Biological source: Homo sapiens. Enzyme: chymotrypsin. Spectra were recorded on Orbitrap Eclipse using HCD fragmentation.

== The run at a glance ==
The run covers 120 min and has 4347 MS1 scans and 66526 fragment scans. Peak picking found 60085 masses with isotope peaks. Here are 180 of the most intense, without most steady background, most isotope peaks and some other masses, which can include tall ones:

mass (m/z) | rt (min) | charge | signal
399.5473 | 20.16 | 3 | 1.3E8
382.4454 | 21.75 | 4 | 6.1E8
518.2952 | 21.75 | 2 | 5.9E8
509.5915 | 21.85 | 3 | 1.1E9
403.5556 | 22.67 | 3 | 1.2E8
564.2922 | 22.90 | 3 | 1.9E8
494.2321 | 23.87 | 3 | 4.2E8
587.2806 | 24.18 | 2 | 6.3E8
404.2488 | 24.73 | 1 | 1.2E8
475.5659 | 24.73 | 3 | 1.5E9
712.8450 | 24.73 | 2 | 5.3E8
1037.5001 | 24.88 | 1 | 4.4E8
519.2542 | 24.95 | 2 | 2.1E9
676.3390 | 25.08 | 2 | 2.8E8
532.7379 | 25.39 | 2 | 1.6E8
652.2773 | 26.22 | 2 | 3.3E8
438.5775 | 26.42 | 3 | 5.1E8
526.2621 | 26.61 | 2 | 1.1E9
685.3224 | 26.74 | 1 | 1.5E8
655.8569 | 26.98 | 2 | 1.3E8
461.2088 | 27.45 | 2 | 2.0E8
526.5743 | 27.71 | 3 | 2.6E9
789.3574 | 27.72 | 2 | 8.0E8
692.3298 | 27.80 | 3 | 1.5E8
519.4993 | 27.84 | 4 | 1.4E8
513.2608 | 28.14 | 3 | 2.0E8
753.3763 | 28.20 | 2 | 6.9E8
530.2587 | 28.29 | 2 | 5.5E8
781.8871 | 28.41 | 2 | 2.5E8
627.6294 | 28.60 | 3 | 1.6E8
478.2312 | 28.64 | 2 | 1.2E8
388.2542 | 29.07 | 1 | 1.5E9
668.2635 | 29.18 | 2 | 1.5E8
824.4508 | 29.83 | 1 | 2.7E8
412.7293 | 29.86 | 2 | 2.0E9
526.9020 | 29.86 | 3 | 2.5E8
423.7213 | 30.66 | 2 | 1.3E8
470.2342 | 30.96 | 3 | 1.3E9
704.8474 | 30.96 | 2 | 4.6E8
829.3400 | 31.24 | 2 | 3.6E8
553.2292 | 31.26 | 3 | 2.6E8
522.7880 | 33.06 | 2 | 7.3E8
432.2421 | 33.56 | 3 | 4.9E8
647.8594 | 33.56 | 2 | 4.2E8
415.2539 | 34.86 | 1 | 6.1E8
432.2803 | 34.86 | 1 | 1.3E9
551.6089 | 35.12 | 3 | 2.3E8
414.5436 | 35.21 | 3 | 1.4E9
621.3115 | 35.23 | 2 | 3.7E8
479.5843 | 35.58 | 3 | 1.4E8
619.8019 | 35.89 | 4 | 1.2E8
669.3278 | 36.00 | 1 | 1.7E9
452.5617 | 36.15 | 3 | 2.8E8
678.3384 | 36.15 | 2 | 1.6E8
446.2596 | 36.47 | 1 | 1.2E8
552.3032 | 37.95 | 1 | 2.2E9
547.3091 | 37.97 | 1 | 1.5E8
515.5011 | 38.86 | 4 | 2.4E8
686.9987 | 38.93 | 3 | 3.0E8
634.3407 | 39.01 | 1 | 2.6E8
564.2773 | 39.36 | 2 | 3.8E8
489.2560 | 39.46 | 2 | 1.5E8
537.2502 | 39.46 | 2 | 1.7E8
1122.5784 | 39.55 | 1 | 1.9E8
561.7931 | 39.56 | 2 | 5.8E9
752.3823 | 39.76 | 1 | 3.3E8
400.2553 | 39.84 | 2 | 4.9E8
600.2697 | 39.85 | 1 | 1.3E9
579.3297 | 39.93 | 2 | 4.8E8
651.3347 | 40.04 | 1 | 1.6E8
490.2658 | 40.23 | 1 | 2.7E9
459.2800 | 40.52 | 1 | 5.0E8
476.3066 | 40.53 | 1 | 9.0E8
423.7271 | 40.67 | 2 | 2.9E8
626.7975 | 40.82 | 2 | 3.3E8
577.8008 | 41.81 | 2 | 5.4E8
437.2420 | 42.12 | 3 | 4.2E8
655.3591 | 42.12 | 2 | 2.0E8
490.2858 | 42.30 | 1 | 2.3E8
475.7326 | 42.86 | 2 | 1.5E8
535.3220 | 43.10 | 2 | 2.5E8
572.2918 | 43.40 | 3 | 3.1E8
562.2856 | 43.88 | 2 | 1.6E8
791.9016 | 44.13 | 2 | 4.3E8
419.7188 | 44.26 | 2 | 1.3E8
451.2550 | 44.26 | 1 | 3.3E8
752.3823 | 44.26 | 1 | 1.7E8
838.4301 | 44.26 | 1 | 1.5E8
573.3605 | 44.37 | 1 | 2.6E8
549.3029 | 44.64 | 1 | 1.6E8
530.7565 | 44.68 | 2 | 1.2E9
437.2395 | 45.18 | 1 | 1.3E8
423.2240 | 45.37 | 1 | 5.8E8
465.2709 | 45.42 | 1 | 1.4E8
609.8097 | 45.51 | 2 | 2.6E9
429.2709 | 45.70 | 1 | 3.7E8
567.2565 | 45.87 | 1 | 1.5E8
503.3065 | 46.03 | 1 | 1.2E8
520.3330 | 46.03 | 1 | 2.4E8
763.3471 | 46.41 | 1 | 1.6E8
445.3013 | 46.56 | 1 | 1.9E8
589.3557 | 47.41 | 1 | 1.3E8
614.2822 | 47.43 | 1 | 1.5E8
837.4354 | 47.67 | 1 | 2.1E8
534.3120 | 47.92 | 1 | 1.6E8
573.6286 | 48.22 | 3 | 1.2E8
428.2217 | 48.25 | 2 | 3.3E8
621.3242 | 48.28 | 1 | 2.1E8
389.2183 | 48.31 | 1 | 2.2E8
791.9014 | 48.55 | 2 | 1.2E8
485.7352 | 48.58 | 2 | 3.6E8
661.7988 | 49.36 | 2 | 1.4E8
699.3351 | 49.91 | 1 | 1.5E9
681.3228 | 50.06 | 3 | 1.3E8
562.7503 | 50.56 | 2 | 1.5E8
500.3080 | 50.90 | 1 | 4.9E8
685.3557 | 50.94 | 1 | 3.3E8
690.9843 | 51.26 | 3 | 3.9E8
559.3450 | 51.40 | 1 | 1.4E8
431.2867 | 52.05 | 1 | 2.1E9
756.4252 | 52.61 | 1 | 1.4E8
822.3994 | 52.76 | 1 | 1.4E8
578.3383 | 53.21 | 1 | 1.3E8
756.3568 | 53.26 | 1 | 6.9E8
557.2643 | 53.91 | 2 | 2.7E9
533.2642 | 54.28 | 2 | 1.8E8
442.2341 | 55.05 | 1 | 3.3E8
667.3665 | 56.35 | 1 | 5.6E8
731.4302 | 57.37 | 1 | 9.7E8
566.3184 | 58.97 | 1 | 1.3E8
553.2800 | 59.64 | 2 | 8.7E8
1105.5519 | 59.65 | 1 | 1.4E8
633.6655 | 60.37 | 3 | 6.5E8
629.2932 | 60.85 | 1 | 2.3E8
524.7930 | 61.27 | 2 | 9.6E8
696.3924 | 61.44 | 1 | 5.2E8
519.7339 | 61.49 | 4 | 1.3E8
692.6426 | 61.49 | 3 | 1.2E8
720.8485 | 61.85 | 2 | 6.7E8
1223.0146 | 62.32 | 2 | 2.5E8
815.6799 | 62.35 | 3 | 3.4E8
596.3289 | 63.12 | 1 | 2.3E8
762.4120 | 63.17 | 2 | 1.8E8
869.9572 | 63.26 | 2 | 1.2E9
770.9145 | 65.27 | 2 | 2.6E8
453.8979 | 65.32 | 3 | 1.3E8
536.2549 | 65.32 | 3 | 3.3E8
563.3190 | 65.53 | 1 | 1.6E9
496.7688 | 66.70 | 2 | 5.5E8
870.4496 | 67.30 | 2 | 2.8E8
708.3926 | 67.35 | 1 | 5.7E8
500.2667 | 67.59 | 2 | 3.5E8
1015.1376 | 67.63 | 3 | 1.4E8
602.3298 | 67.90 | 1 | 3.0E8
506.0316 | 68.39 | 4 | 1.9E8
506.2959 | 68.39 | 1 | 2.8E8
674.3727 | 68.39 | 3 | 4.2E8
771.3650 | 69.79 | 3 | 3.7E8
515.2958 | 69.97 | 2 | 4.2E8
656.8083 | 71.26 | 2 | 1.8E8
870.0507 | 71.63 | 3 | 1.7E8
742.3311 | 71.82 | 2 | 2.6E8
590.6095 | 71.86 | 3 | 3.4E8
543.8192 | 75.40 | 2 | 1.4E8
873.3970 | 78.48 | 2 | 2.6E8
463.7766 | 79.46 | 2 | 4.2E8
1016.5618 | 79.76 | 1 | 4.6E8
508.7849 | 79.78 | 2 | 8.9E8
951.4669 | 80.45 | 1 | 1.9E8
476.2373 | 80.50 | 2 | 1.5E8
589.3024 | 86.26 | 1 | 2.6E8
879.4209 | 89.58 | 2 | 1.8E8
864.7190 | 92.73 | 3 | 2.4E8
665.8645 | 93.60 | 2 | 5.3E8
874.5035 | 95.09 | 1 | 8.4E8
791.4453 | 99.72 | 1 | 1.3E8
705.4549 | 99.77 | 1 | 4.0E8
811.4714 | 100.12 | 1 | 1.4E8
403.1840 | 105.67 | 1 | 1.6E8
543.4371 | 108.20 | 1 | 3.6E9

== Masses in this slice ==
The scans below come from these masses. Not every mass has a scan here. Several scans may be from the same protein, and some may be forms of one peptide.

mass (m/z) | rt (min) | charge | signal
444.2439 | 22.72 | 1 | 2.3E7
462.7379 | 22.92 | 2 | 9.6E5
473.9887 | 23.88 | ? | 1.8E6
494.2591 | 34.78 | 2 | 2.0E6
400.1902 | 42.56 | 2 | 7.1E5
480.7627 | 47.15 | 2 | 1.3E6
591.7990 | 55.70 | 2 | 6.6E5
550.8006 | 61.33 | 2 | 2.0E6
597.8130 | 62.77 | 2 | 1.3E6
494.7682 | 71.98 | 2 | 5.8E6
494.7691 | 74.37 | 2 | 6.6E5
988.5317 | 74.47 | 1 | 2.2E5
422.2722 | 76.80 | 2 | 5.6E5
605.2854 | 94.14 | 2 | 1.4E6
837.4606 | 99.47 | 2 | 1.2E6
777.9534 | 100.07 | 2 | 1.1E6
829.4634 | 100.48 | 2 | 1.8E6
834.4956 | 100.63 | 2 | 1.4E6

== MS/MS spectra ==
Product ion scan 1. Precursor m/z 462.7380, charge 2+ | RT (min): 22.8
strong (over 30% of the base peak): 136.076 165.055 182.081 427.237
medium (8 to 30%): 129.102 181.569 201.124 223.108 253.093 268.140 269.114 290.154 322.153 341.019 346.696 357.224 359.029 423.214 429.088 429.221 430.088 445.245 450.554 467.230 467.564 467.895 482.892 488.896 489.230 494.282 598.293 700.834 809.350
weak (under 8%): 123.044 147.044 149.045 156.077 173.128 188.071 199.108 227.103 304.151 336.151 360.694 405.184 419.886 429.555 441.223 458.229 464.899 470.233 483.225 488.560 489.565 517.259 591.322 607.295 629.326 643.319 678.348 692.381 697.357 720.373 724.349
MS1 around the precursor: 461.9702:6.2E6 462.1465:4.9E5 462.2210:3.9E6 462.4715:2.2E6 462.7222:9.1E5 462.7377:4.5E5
Peak annotations: immonium Y 136.076; a2+ 173.128; y1+ 182.081; b2+ 201.124; y2+ 269.114; y7+ 724.349
Call: SLPGLSTSY
Certainty: very low, 25%

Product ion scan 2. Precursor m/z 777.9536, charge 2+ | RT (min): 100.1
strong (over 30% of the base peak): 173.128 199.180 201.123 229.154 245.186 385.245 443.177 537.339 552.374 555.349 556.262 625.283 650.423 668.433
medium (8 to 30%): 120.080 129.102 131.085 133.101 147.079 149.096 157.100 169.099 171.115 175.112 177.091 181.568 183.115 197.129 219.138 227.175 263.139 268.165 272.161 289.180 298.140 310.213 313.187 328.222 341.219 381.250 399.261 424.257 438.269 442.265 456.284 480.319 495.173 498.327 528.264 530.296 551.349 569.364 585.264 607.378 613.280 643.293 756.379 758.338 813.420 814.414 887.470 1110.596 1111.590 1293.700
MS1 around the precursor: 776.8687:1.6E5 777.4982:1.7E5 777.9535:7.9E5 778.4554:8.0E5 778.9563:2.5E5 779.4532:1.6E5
Peak annotations: a2+ 199.180; b2+ 227.175; y2+ 245.186; int. GLP 268.165; int. TAV 272.161; b3-H2O+ 310.213; b3+ 328.222; int. AVGL 341.219; b4-H2O+ 381.250; int. LTAV 385.245; b4+ 399.261; int. PTED 443.177; b5-H2O+ 480.319; b5+ 498.327; b6-H2O+ 537.339; b6+ 555.349; int. PTEDI 556.262; int. PTEDIS 643.293; b7-H2O+ 650.423; b7+ 668.433; y8+ 887.470; b11+ 1110.596; b11+ isotope 1111.590
Call: ILTAVGLPTEDISLL
Certainty: high, 99%
Protein: Excitatory amino acid transporter 2 (SLC1A2, P43004)

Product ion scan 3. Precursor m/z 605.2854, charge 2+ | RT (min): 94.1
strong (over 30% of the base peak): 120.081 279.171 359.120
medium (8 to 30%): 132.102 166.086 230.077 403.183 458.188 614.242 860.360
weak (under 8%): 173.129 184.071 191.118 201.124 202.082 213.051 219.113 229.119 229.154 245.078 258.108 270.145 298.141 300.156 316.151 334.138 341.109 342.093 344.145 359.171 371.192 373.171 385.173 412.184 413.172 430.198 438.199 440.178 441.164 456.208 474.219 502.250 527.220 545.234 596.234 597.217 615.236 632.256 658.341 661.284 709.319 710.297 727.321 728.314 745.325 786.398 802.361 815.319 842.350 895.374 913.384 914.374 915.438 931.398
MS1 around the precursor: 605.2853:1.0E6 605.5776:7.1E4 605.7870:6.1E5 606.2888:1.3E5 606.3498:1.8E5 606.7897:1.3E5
Peak annotations: immonium F 120.081; y1+ 132.102; int. SL-CO 173.129; int. AF-CO 191.118; int. SL 201.124; a2+ 202.082; b2-NH3+ 213.051; int. AF 219.113; int. EV 229.119; b2+ 230.077; int. DE 245.078; y2+ 279.171; int. EVS-H2O 298.141; int. LDA 300.156; int. EVS 316.151; int. DAF 334.138; b3-H2O+ 341.109; b3-NH3+ 342.093; int. DEV 344.145; b3+ 359.120; int. EVSS 403.183; b4-H2O+ 440.178; b4-NH3+ 441.164; b4+ 458.188; b6-H2O+ 614.242; b6+ 632.256; b7-H2O+ 727.321; b7-NH3+ 728.314; b8-H2O+ 842.350; b8+ 860.360; b9-H2O+ 913.384; b9-NH3+ 914.374; b9+ 931.398
Call: NDEVSSLDAFL
Certainty: high, 99%
Protein: Excitatory amino acid transporter 2 (SLC1A2, P43004)

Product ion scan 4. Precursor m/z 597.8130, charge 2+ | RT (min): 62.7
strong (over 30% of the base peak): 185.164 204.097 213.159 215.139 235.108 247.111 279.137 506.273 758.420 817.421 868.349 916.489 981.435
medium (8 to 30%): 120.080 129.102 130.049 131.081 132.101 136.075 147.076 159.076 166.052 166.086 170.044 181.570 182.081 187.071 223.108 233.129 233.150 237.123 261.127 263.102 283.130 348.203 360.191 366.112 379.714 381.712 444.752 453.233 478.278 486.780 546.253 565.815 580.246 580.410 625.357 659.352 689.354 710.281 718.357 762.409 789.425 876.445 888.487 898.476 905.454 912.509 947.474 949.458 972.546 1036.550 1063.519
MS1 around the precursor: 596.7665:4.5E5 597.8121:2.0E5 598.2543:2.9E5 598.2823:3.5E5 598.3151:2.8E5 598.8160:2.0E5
Peak annotations: a2+ 131.081; y1+ 132.101; b2+ 159.076; y2-CH4SO+ 215.139; y2-H2O+ 261.127; y2+ 279.137; int. PIH 348.203; a5+ 478.278; b5+ 506.273; precursor-CH4SO++ 565.815; y6-CH4SO+ 625.357; int. PIHPDV 659.352; y6+ 689.354; b7+ 718.357; a8+ 789.425; b8+ 817.421; b9-H2O+ 898.476; b9+ 916.489; y9-CH4SO+ 972.546; y9+ 1036.550; b10+ 1063.519
Call: ASPIHPDVVM(ox)L
Certainty: high, 99%
Protein: Excitatory amino acid transporter 2 (SLC1A2, P43004)

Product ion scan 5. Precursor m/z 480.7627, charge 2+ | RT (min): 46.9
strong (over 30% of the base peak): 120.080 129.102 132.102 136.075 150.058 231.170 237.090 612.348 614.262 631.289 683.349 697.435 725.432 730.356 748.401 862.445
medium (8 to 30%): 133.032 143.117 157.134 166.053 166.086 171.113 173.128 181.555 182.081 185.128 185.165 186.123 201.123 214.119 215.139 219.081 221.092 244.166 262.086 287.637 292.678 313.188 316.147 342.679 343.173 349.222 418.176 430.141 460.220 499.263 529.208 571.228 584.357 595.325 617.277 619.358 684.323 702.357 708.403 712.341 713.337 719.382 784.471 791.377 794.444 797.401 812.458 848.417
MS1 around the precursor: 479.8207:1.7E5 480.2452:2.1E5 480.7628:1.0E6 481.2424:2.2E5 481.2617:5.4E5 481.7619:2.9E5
Peak annotations: y1+ 132.102; a2+ 157.134; b2+ 185.128; y2+ 231.170; b3+ 313.188; int. M(ox)NGV 418.176; b4+ 460.220; b6-NH3+ 614.262; b6+ 631.289; a7+ 702.357; b7-H2O+ 712.341; b7-NH3+ 713.337; b7+ 730.356
Call: IAQM(ox)NGVVL
Certainty: fairly high, 95%
Protein: Excitatory amino acid transporter 2 (SLC1A2, P43004)

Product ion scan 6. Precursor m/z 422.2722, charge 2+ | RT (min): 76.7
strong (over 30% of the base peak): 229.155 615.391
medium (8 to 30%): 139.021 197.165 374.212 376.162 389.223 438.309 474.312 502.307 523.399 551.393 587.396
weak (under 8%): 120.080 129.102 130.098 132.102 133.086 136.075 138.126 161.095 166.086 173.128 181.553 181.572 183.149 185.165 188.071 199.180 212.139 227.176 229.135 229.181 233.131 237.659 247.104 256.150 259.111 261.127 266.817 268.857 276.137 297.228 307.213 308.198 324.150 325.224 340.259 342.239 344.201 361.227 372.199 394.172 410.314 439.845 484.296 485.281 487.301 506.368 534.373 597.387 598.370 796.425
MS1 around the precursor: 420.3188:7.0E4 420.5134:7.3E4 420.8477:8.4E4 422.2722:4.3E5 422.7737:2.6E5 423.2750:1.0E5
Peak annotations: y1+ 132.102; int. LI-CO 199.180; b2-CH4SO+ 212.139; int. LI 227.176; y2+ 229.155; int. M(ox)L-CO 233.131; b2-NH3+ 259.111; int. M(ox)L 261.127; b2+ 276.137; b5++ 308.198; b3-CH4SO+ 325.224; int. LIL 340.259; y3+ 342.239; a3+ 361.227; b3-NH3+ 372.199; int. M(ox)LI 374.212; b3+ 389.223; b4-CH4SO+ 438.309; a4+ 474.312; b4-H2O+ 484.296; b4-NH3+ 485.281; b4+ 502.307; b5-CH4SO+ 551.393; a5+ 587.396; b5-H2O+ 597.387; b5-NH3+ 598.370; b5+ 615.391
Call: KM(ox)LILPL
Certainty: high, 99%
Protein: Excitatory amino acid transporter 2 (SLC1A2, P43004)

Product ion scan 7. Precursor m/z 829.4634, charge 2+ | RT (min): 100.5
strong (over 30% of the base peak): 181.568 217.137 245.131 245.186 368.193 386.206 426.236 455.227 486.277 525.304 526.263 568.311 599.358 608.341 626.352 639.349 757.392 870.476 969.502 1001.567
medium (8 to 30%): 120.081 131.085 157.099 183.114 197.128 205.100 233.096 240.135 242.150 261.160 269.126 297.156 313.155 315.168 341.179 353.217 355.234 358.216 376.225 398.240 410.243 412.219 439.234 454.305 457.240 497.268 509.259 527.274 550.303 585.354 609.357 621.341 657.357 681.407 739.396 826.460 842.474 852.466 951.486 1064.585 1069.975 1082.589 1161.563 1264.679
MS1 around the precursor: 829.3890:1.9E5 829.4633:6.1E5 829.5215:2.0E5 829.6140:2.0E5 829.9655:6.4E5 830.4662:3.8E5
Peak annotations: b3-H2O+ 240.135; int. AGL 242.150; y2+ 245.186; b4-H2O+ 297.156; b4+ 315.168; y3-H2O+ 358.216; b5-H2O+ 368.193; y3+ 376.225; b5+ 386.206; int. PSAGL 426.236; b6-H2O+ 439.234; b6+ 457.240; int. PSAGLV 525.304; b7-H2O+ 526.263; b8-H2O+ 639.349; b8+ 657.357; b12-H2O+ 951.486; b12+ 969.502; y10+ 1001.567; b13-H2O+ 1064.585; b13+ 1082.589; b15-H2O+ 1264.679
Call: ASVGAASIPSAGLVTMLL
Certainty: fairly high, 90%
Protein: Excitatory amino acid transporter 2 (SLC1A2, P43004)

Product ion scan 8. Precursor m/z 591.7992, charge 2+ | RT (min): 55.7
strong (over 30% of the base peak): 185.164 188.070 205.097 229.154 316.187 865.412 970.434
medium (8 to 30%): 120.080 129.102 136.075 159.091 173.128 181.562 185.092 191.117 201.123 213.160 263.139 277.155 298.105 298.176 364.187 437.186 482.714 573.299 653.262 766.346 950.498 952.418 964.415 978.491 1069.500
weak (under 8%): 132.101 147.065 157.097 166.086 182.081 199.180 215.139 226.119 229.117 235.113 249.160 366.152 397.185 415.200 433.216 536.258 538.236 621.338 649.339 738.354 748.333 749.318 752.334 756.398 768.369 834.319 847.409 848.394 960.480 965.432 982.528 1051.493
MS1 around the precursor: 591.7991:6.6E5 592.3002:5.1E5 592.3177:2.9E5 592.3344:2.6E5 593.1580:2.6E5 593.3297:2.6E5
Peak annotations: immonium W 159.091; a2+ 185.164; y1+ 205.097; b2+ 213.160; int. GNGH 366.152; y3-H2O+ 415.200; b7+ 649.339; b9-H2O+ 847.409; b9-NH3+ 848.394; b9+ 865.412; a10+ 950.498; y9-H2O+ 952.418; b10-H2O+ 960.480; y9+ 970.434; b10+ 978.491; y10-H2O+ 1051.493; y10+ 1069.500
Call: IVGNGHATDLW
Certainty: high, 99%
Protein: Peripheral myelin protein 22 (PMP22, Q01453)

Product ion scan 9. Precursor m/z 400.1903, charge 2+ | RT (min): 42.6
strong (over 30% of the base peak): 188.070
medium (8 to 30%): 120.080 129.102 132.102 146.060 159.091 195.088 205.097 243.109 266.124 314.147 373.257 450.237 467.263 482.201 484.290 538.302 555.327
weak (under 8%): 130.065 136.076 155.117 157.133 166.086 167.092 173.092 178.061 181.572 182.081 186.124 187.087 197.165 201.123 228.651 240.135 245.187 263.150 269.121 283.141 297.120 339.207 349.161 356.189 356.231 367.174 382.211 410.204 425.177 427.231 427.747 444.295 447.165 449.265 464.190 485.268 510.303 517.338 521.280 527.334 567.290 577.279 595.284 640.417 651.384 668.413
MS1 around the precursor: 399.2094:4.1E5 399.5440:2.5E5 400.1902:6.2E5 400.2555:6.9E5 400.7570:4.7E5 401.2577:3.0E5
Against scan 8, the neutral mass is about 383.22 Da lighter. The peaks in common include that scan's y1+. Shifted by that mass: that scan's b7+ to 266.124 (b3+ here), b9+ to 482.201 (b5+ here), b10+ to 595.284 (b6+ here).
Peak annotations: immonium W 159.091; a2+ 167.092; y1-H2O+ 187.087; b2+ 195.088; y1+ 205.097; b3+ 266.124; b4-H2O+ 349.161; b4+ 367.174; int. HATD 425.177; b5-H2O+ 464.190; b5+ 482.201; a6+ 567.290; b6-H2O+ 577.279; b6+ 595.284
Call: GHATDLW
Certainty: high, 99%
Protein: Peripheral myelin protein 22 (PMP22, Q01453)

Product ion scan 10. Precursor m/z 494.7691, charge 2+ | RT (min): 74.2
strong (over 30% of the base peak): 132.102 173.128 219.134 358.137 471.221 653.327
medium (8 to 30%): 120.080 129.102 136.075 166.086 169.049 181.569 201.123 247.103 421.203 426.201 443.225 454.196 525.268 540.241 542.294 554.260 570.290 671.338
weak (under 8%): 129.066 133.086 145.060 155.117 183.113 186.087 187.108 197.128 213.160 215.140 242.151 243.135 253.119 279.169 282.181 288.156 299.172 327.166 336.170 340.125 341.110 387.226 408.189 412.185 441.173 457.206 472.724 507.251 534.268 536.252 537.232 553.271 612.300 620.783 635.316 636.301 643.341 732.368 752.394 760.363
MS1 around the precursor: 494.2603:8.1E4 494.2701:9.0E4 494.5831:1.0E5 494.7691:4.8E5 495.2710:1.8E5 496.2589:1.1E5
Peak annotations: y1+ 132.102; a2+ 145.060; int. GQ 186.087; int. VS 187.108; y2-H2O+ 201.123; int. IV 213.160; y2+ 219.134; int. QI 242.151; int. TVS 288.156; int. GQI 299.172; b4-H2O+ 340.125; b4-NH3+ 341.110; b4+ 358.137; int. VTVS 387.226; a5+ 443.225; b5-NH3+ 454.196; b5+ 471.221; a6+ 542.294; b6+ 570.290; a7+ 643.341; b7-H2O+ 653.327; b7+ 671.338; b8-H2O+ 752.394
Call: DGGQIVTVSL
Certainty: high, 99%
Protein: Excitatory amino acid transporter 2 (SLC1A2, P43004)

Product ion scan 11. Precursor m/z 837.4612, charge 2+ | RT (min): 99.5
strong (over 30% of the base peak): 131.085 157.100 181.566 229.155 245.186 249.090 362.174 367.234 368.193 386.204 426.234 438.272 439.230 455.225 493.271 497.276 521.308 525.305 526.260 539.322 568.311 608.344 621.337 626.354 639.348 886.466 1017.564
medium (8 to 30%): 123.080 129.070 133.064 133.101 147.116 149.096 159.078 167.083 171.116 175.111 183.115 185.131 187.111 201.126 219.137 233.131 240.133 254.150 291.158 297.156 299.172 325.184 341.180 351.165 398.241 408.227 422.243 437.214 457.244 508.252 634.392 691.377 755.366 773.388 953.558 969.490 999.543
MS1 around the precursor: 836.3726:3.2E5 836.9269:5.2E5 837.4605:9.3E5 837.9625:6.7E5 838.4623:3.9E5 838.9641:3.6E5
Against scan 7, this peptide measures about 16.00 Da heavier. Recurring here: that scan's b5+, b6+, b12+ and y2+. Moved by the same mass: that scan's y10+ to 1017.564.
Peak annotations: b2+ 159.078; b3-H2O+ 240.133; y2+ 245.186; b4-H2O+ 297.156; int. VGAA 299.172; int. TM(ox)L 362.174; b5-H2O+ 368.193; b5+ 386.204; int. PSAGL 426.234; b6-H2O+ 439.230; b6+ 457.244; y4+ 493.271; int. PSAGLV 525.305; b7-H2O+ 526.260; b8-H2O+ 639.348; b12+ 969.490; y10-H2O+ 999.543; y10+ 1017.564
Call: ASVGAASIPSAGLVTM(ox)LL
Certainty: fairly high, 90%
Protein: Excitatory amino acid transporter 2 (SLC1A2, P43004)

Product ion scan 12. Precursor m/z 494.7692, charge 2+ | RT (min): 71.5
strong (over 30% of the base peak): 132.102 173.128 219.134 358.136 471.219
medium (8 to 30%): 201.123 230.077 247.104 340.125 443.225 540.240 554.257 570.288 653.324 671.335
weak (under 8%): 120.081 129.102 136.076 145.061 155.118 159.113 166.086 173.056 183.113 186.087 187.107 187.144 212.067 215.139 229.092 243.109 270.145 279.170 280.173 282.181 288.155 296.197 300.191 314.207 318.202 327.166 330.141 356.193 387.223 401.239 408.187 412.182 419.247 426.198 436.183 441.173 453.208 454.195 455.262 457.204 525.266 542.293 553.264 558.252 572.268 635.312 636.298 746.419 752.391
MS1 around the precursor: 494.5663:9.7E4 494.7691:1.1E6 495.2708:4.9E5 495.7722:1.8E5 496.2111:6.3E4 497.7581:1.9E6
The same precursor as scan 10, but 3 min earlier. Recurring here: scan 10's b4+, b5+, b6+, b7+, y1+ and y2+.
Peak annotations: y1+ 132.102; a2+ 145.061; int. VS-CO 159.113; b2+ 173.056; int. GQ 186.087; int. VS 187.107; y2-H2O+ 201.123; b3-H2O+ 212.067; y2+ 219.134; b3+ 230.077; int. GGQ 243.109; int. TVS-H2O 270.145; int. TVS 288.155; int. IVT-H2O 296.197; y3-H2O+ 300.191; int. IVT 314.207; y3+ 318.202; a4+ 330.141; b4-H2O+ 340.125; int. GGQI 356.193; b4+ 358.136; int. VTVS 387.223; y4-H2O+ 401.239; y4+ 419.247; a5+ 443.225; b5-H2O+ 453.208; b5-NH3+ 454.195; b5+ 471.219; a6+ 542.293; b6-NH3+ 553.264; b6+ 570.288; b7-H2O+ 653.324; b7+ 671.335; b8-H2O+ 752.391
Call: DGGQIVTVSL
Certainty: high, 99%
Protein: Excitatory amino acid transporter 2 (SLC1A2, P43004)

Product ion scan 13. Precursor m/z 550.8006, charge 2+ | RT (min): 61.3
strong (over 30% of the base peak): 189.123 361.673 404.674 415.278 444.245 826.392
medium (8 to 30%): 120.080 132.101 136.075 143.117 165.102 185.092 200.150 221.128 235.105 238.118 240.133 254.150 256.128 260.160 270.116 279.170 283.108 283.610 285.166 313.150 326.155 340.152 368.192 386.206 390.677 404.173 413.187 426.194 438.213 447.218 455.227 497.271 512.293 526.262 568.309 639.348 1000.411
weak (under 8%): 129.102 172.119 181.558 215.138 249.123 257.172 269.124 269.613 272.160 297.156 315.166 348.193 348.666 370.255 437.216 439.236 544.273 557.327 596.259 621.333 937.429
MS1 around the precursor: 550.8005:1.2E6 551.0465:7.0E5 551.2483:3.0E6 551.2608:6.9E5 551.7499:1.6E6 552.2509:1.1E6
Compared with scan 7, the neutral mass is about 557.33 Da lighter. Shared peaks include that scan's b4+ and b5+. Moved by the same mass: scan 7's y10+ to 444.245 (y5+ here).
Peak annotations: y1+ 132.101; y2+ 189.123; int. PSA-H2O 238.118; b3-H2O+ 240.133; int. ASI-H2O 254.150; int. PSA 256.128; y3+ 260.160; int. ASI 272.160; b4-H2O+ 297.156; int. PSAG 313.150; b4+ 315.166; b5-H2O+ 368.192; b5+ 386.206; y5+ 444.245; b7-H2O+ 526.262; b7+ 544.273; y6+ 557.327; b8-H2O+ 639.348
Call: ASVGAASIPSAGL
Certainty: high, 99%
Protein: Excitatory amino acid transporter 2 (SLC1A2, P43004)

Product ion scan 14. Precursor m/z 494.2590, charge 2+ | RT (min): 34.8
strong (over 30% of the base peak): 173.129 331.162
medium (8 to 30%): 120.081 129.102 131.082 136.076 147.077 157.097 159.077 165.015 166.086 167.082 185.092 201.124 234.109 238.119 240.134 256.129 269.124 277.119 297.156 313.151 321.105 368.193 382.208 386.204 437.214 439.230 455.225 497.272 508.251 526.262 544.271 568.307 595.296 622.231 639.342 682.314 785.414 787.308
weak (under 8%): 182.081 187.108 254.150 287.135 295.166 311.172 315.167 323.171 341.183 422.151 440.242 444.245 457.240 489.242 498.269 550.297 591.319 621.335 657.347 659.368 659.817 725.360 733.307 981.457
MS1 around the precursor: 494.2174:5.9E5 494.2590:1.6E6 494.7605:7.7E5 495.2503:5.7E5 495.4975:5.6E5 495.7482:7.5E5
Relative to scan 13, the neutral mass is about 113.08 Da lighter. The peaks in common include that scan's b4+, b5+ and b7+. Shifted by that mass: scan 13's y3+ to 147.077 (y2+ here), y5+ to 331.162 (y4+ here), y6+ to 444.245 (y5+ here).
Peak annotations: a2+ 131.082; y2+ 147.077; b2+ 159.077; y3+ 234.109; int. PSA-H2O 238.119; b3-H2O+ 240.134; int. PSA 256.129; int. GAAS 287.135; b4-H2O+ 297.156; y4-H2O+ 313.151; b4+ 315.167; y4+ 331.162; b5-H2O+ 368.193; b5+ 386.204; b6-H2O+ 439.230; y5+ 444.245; b6+ 457.240; b7-H2O+ 526.262; b7+ 544.271; b8-H2O+ 639.342
Call: ASVGAASIPSAG
Certainty: high, 99%
Protein: Excitatory amino acid transporter 2 (SLC1A2, P43004)

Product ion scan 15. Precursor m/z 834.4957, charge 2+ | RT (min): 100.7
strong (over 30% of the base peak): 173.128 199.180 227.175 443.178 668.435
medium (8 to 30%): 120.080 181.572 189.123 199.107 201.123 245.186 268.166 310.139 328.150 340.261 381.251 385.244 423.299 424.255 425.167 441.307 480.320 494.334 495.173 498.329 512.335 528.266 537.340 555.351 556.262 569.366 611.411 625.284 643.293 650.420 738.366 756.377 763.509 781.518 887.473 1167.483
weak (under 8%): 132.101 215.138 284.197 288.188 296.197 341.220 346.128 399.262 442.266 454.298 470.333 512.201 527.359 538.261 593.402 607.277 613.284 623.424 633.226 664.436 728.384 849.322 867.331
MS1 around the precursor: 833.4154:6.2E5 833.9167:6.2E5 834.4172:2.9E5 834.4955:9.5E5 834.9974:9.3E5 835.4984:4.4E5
Compared with scan 2, the neutral mass is about 113.08 Da heavier. The peaks in common include scan 2's b2+, y2+ and y8+. Moved by the same mass: scan 2's b3+ to 441.307 (b4+ here), b5+ to 611.411 (b6+ here), b6+ to 668.435 (b7+ here), b7+ to 781.518 (b8+ here).
Peak annotations: y1+ 132.101; a2+ 199.180; b2+ 227.175; y2+ 245.186; int. GLP 268.166; int. PTE-H2O 310.139; int. PTE 328.150; b3+ 340.261; int. AVGL 341.220; int. LTAV 385.244; int. ILTA 399.262; b4-H2O+ 423.299; b4+ 441.307; int. PTED 443.178; b5-H2O+ 494.334; int. PTEDI 556.262; b6-H2O+ 593.402; b6+ 611.411; int. PTEDIS 643.293; b7-H2O+ 650.420; b7+ 668.435; b8-H2O+ 763.509; b8+ 781.518; y8+ 887.473
Call: LILTAVGLPTEDISLL
Certainty: high, 99%
Protein: Excitatory amino acid transporter 2 (SLC1A2, P43004)

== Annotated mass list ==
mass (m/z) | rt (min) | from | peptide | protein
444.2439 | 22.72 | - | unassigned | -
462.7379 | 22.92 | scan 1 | SLPGLSTSY (only a guess) | -
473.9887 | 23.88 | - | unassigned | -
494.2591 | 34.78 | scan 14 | ASVGAASIPSAG | SLC1A2
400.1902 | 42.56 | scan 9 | GHATDLW | PMP22
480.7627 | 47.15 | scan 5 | IAQM(ox)NGVVL | SLC1A2
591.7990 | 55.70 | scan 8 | IVGNGHATDLW | PMP22
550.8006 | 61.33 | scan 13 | ASVGAASIPSAGL | SLC1A2
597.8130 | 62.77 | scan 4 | ASPIHPDVVM(ox)L | SLC1A2
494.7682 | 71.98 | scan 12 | DGGQIVTVSL | SLC1A2
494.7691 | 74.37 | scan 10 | DGGQIVTVSL | SLC1A2
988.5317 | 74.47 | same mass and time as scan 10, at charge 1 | DGGQIVTVSL | SLC1A2
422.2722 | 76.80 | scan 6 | KM(ox)LILPL | SLC1A2
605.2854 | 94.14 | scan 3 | NDEVSSLDAFL | SLC1A2
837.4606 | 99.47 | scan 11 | ASVGAASIPSAGLVTM(ox)LL | SLC1A2
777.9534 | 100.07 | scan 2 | ILTAVGLPTEDISLL | SLC1A2
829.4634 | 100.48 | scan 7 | ASVGAASIPSAGLVTMLL | SLC1A2
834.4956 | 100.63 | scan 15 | LILTAVGLPTEDISLL | SLC1A2

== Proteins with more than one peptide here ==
- Scans 2, 3, 4, 5, 6, 7, 10, 11, 12, 13, 14 and 15: 10 peptides of Excitatory amino acid transporter 2 (SLC1A2, P43004). These scans cover residues 67-77, 90-96, 159-169, 412-430 and 435-467 of its 574 residues.
- Scans 8 and 9: 2 peptides of Peripheral myelin protein 22 (PMP22, Q01453). These scans cover residues 29-39 of its 160 residues.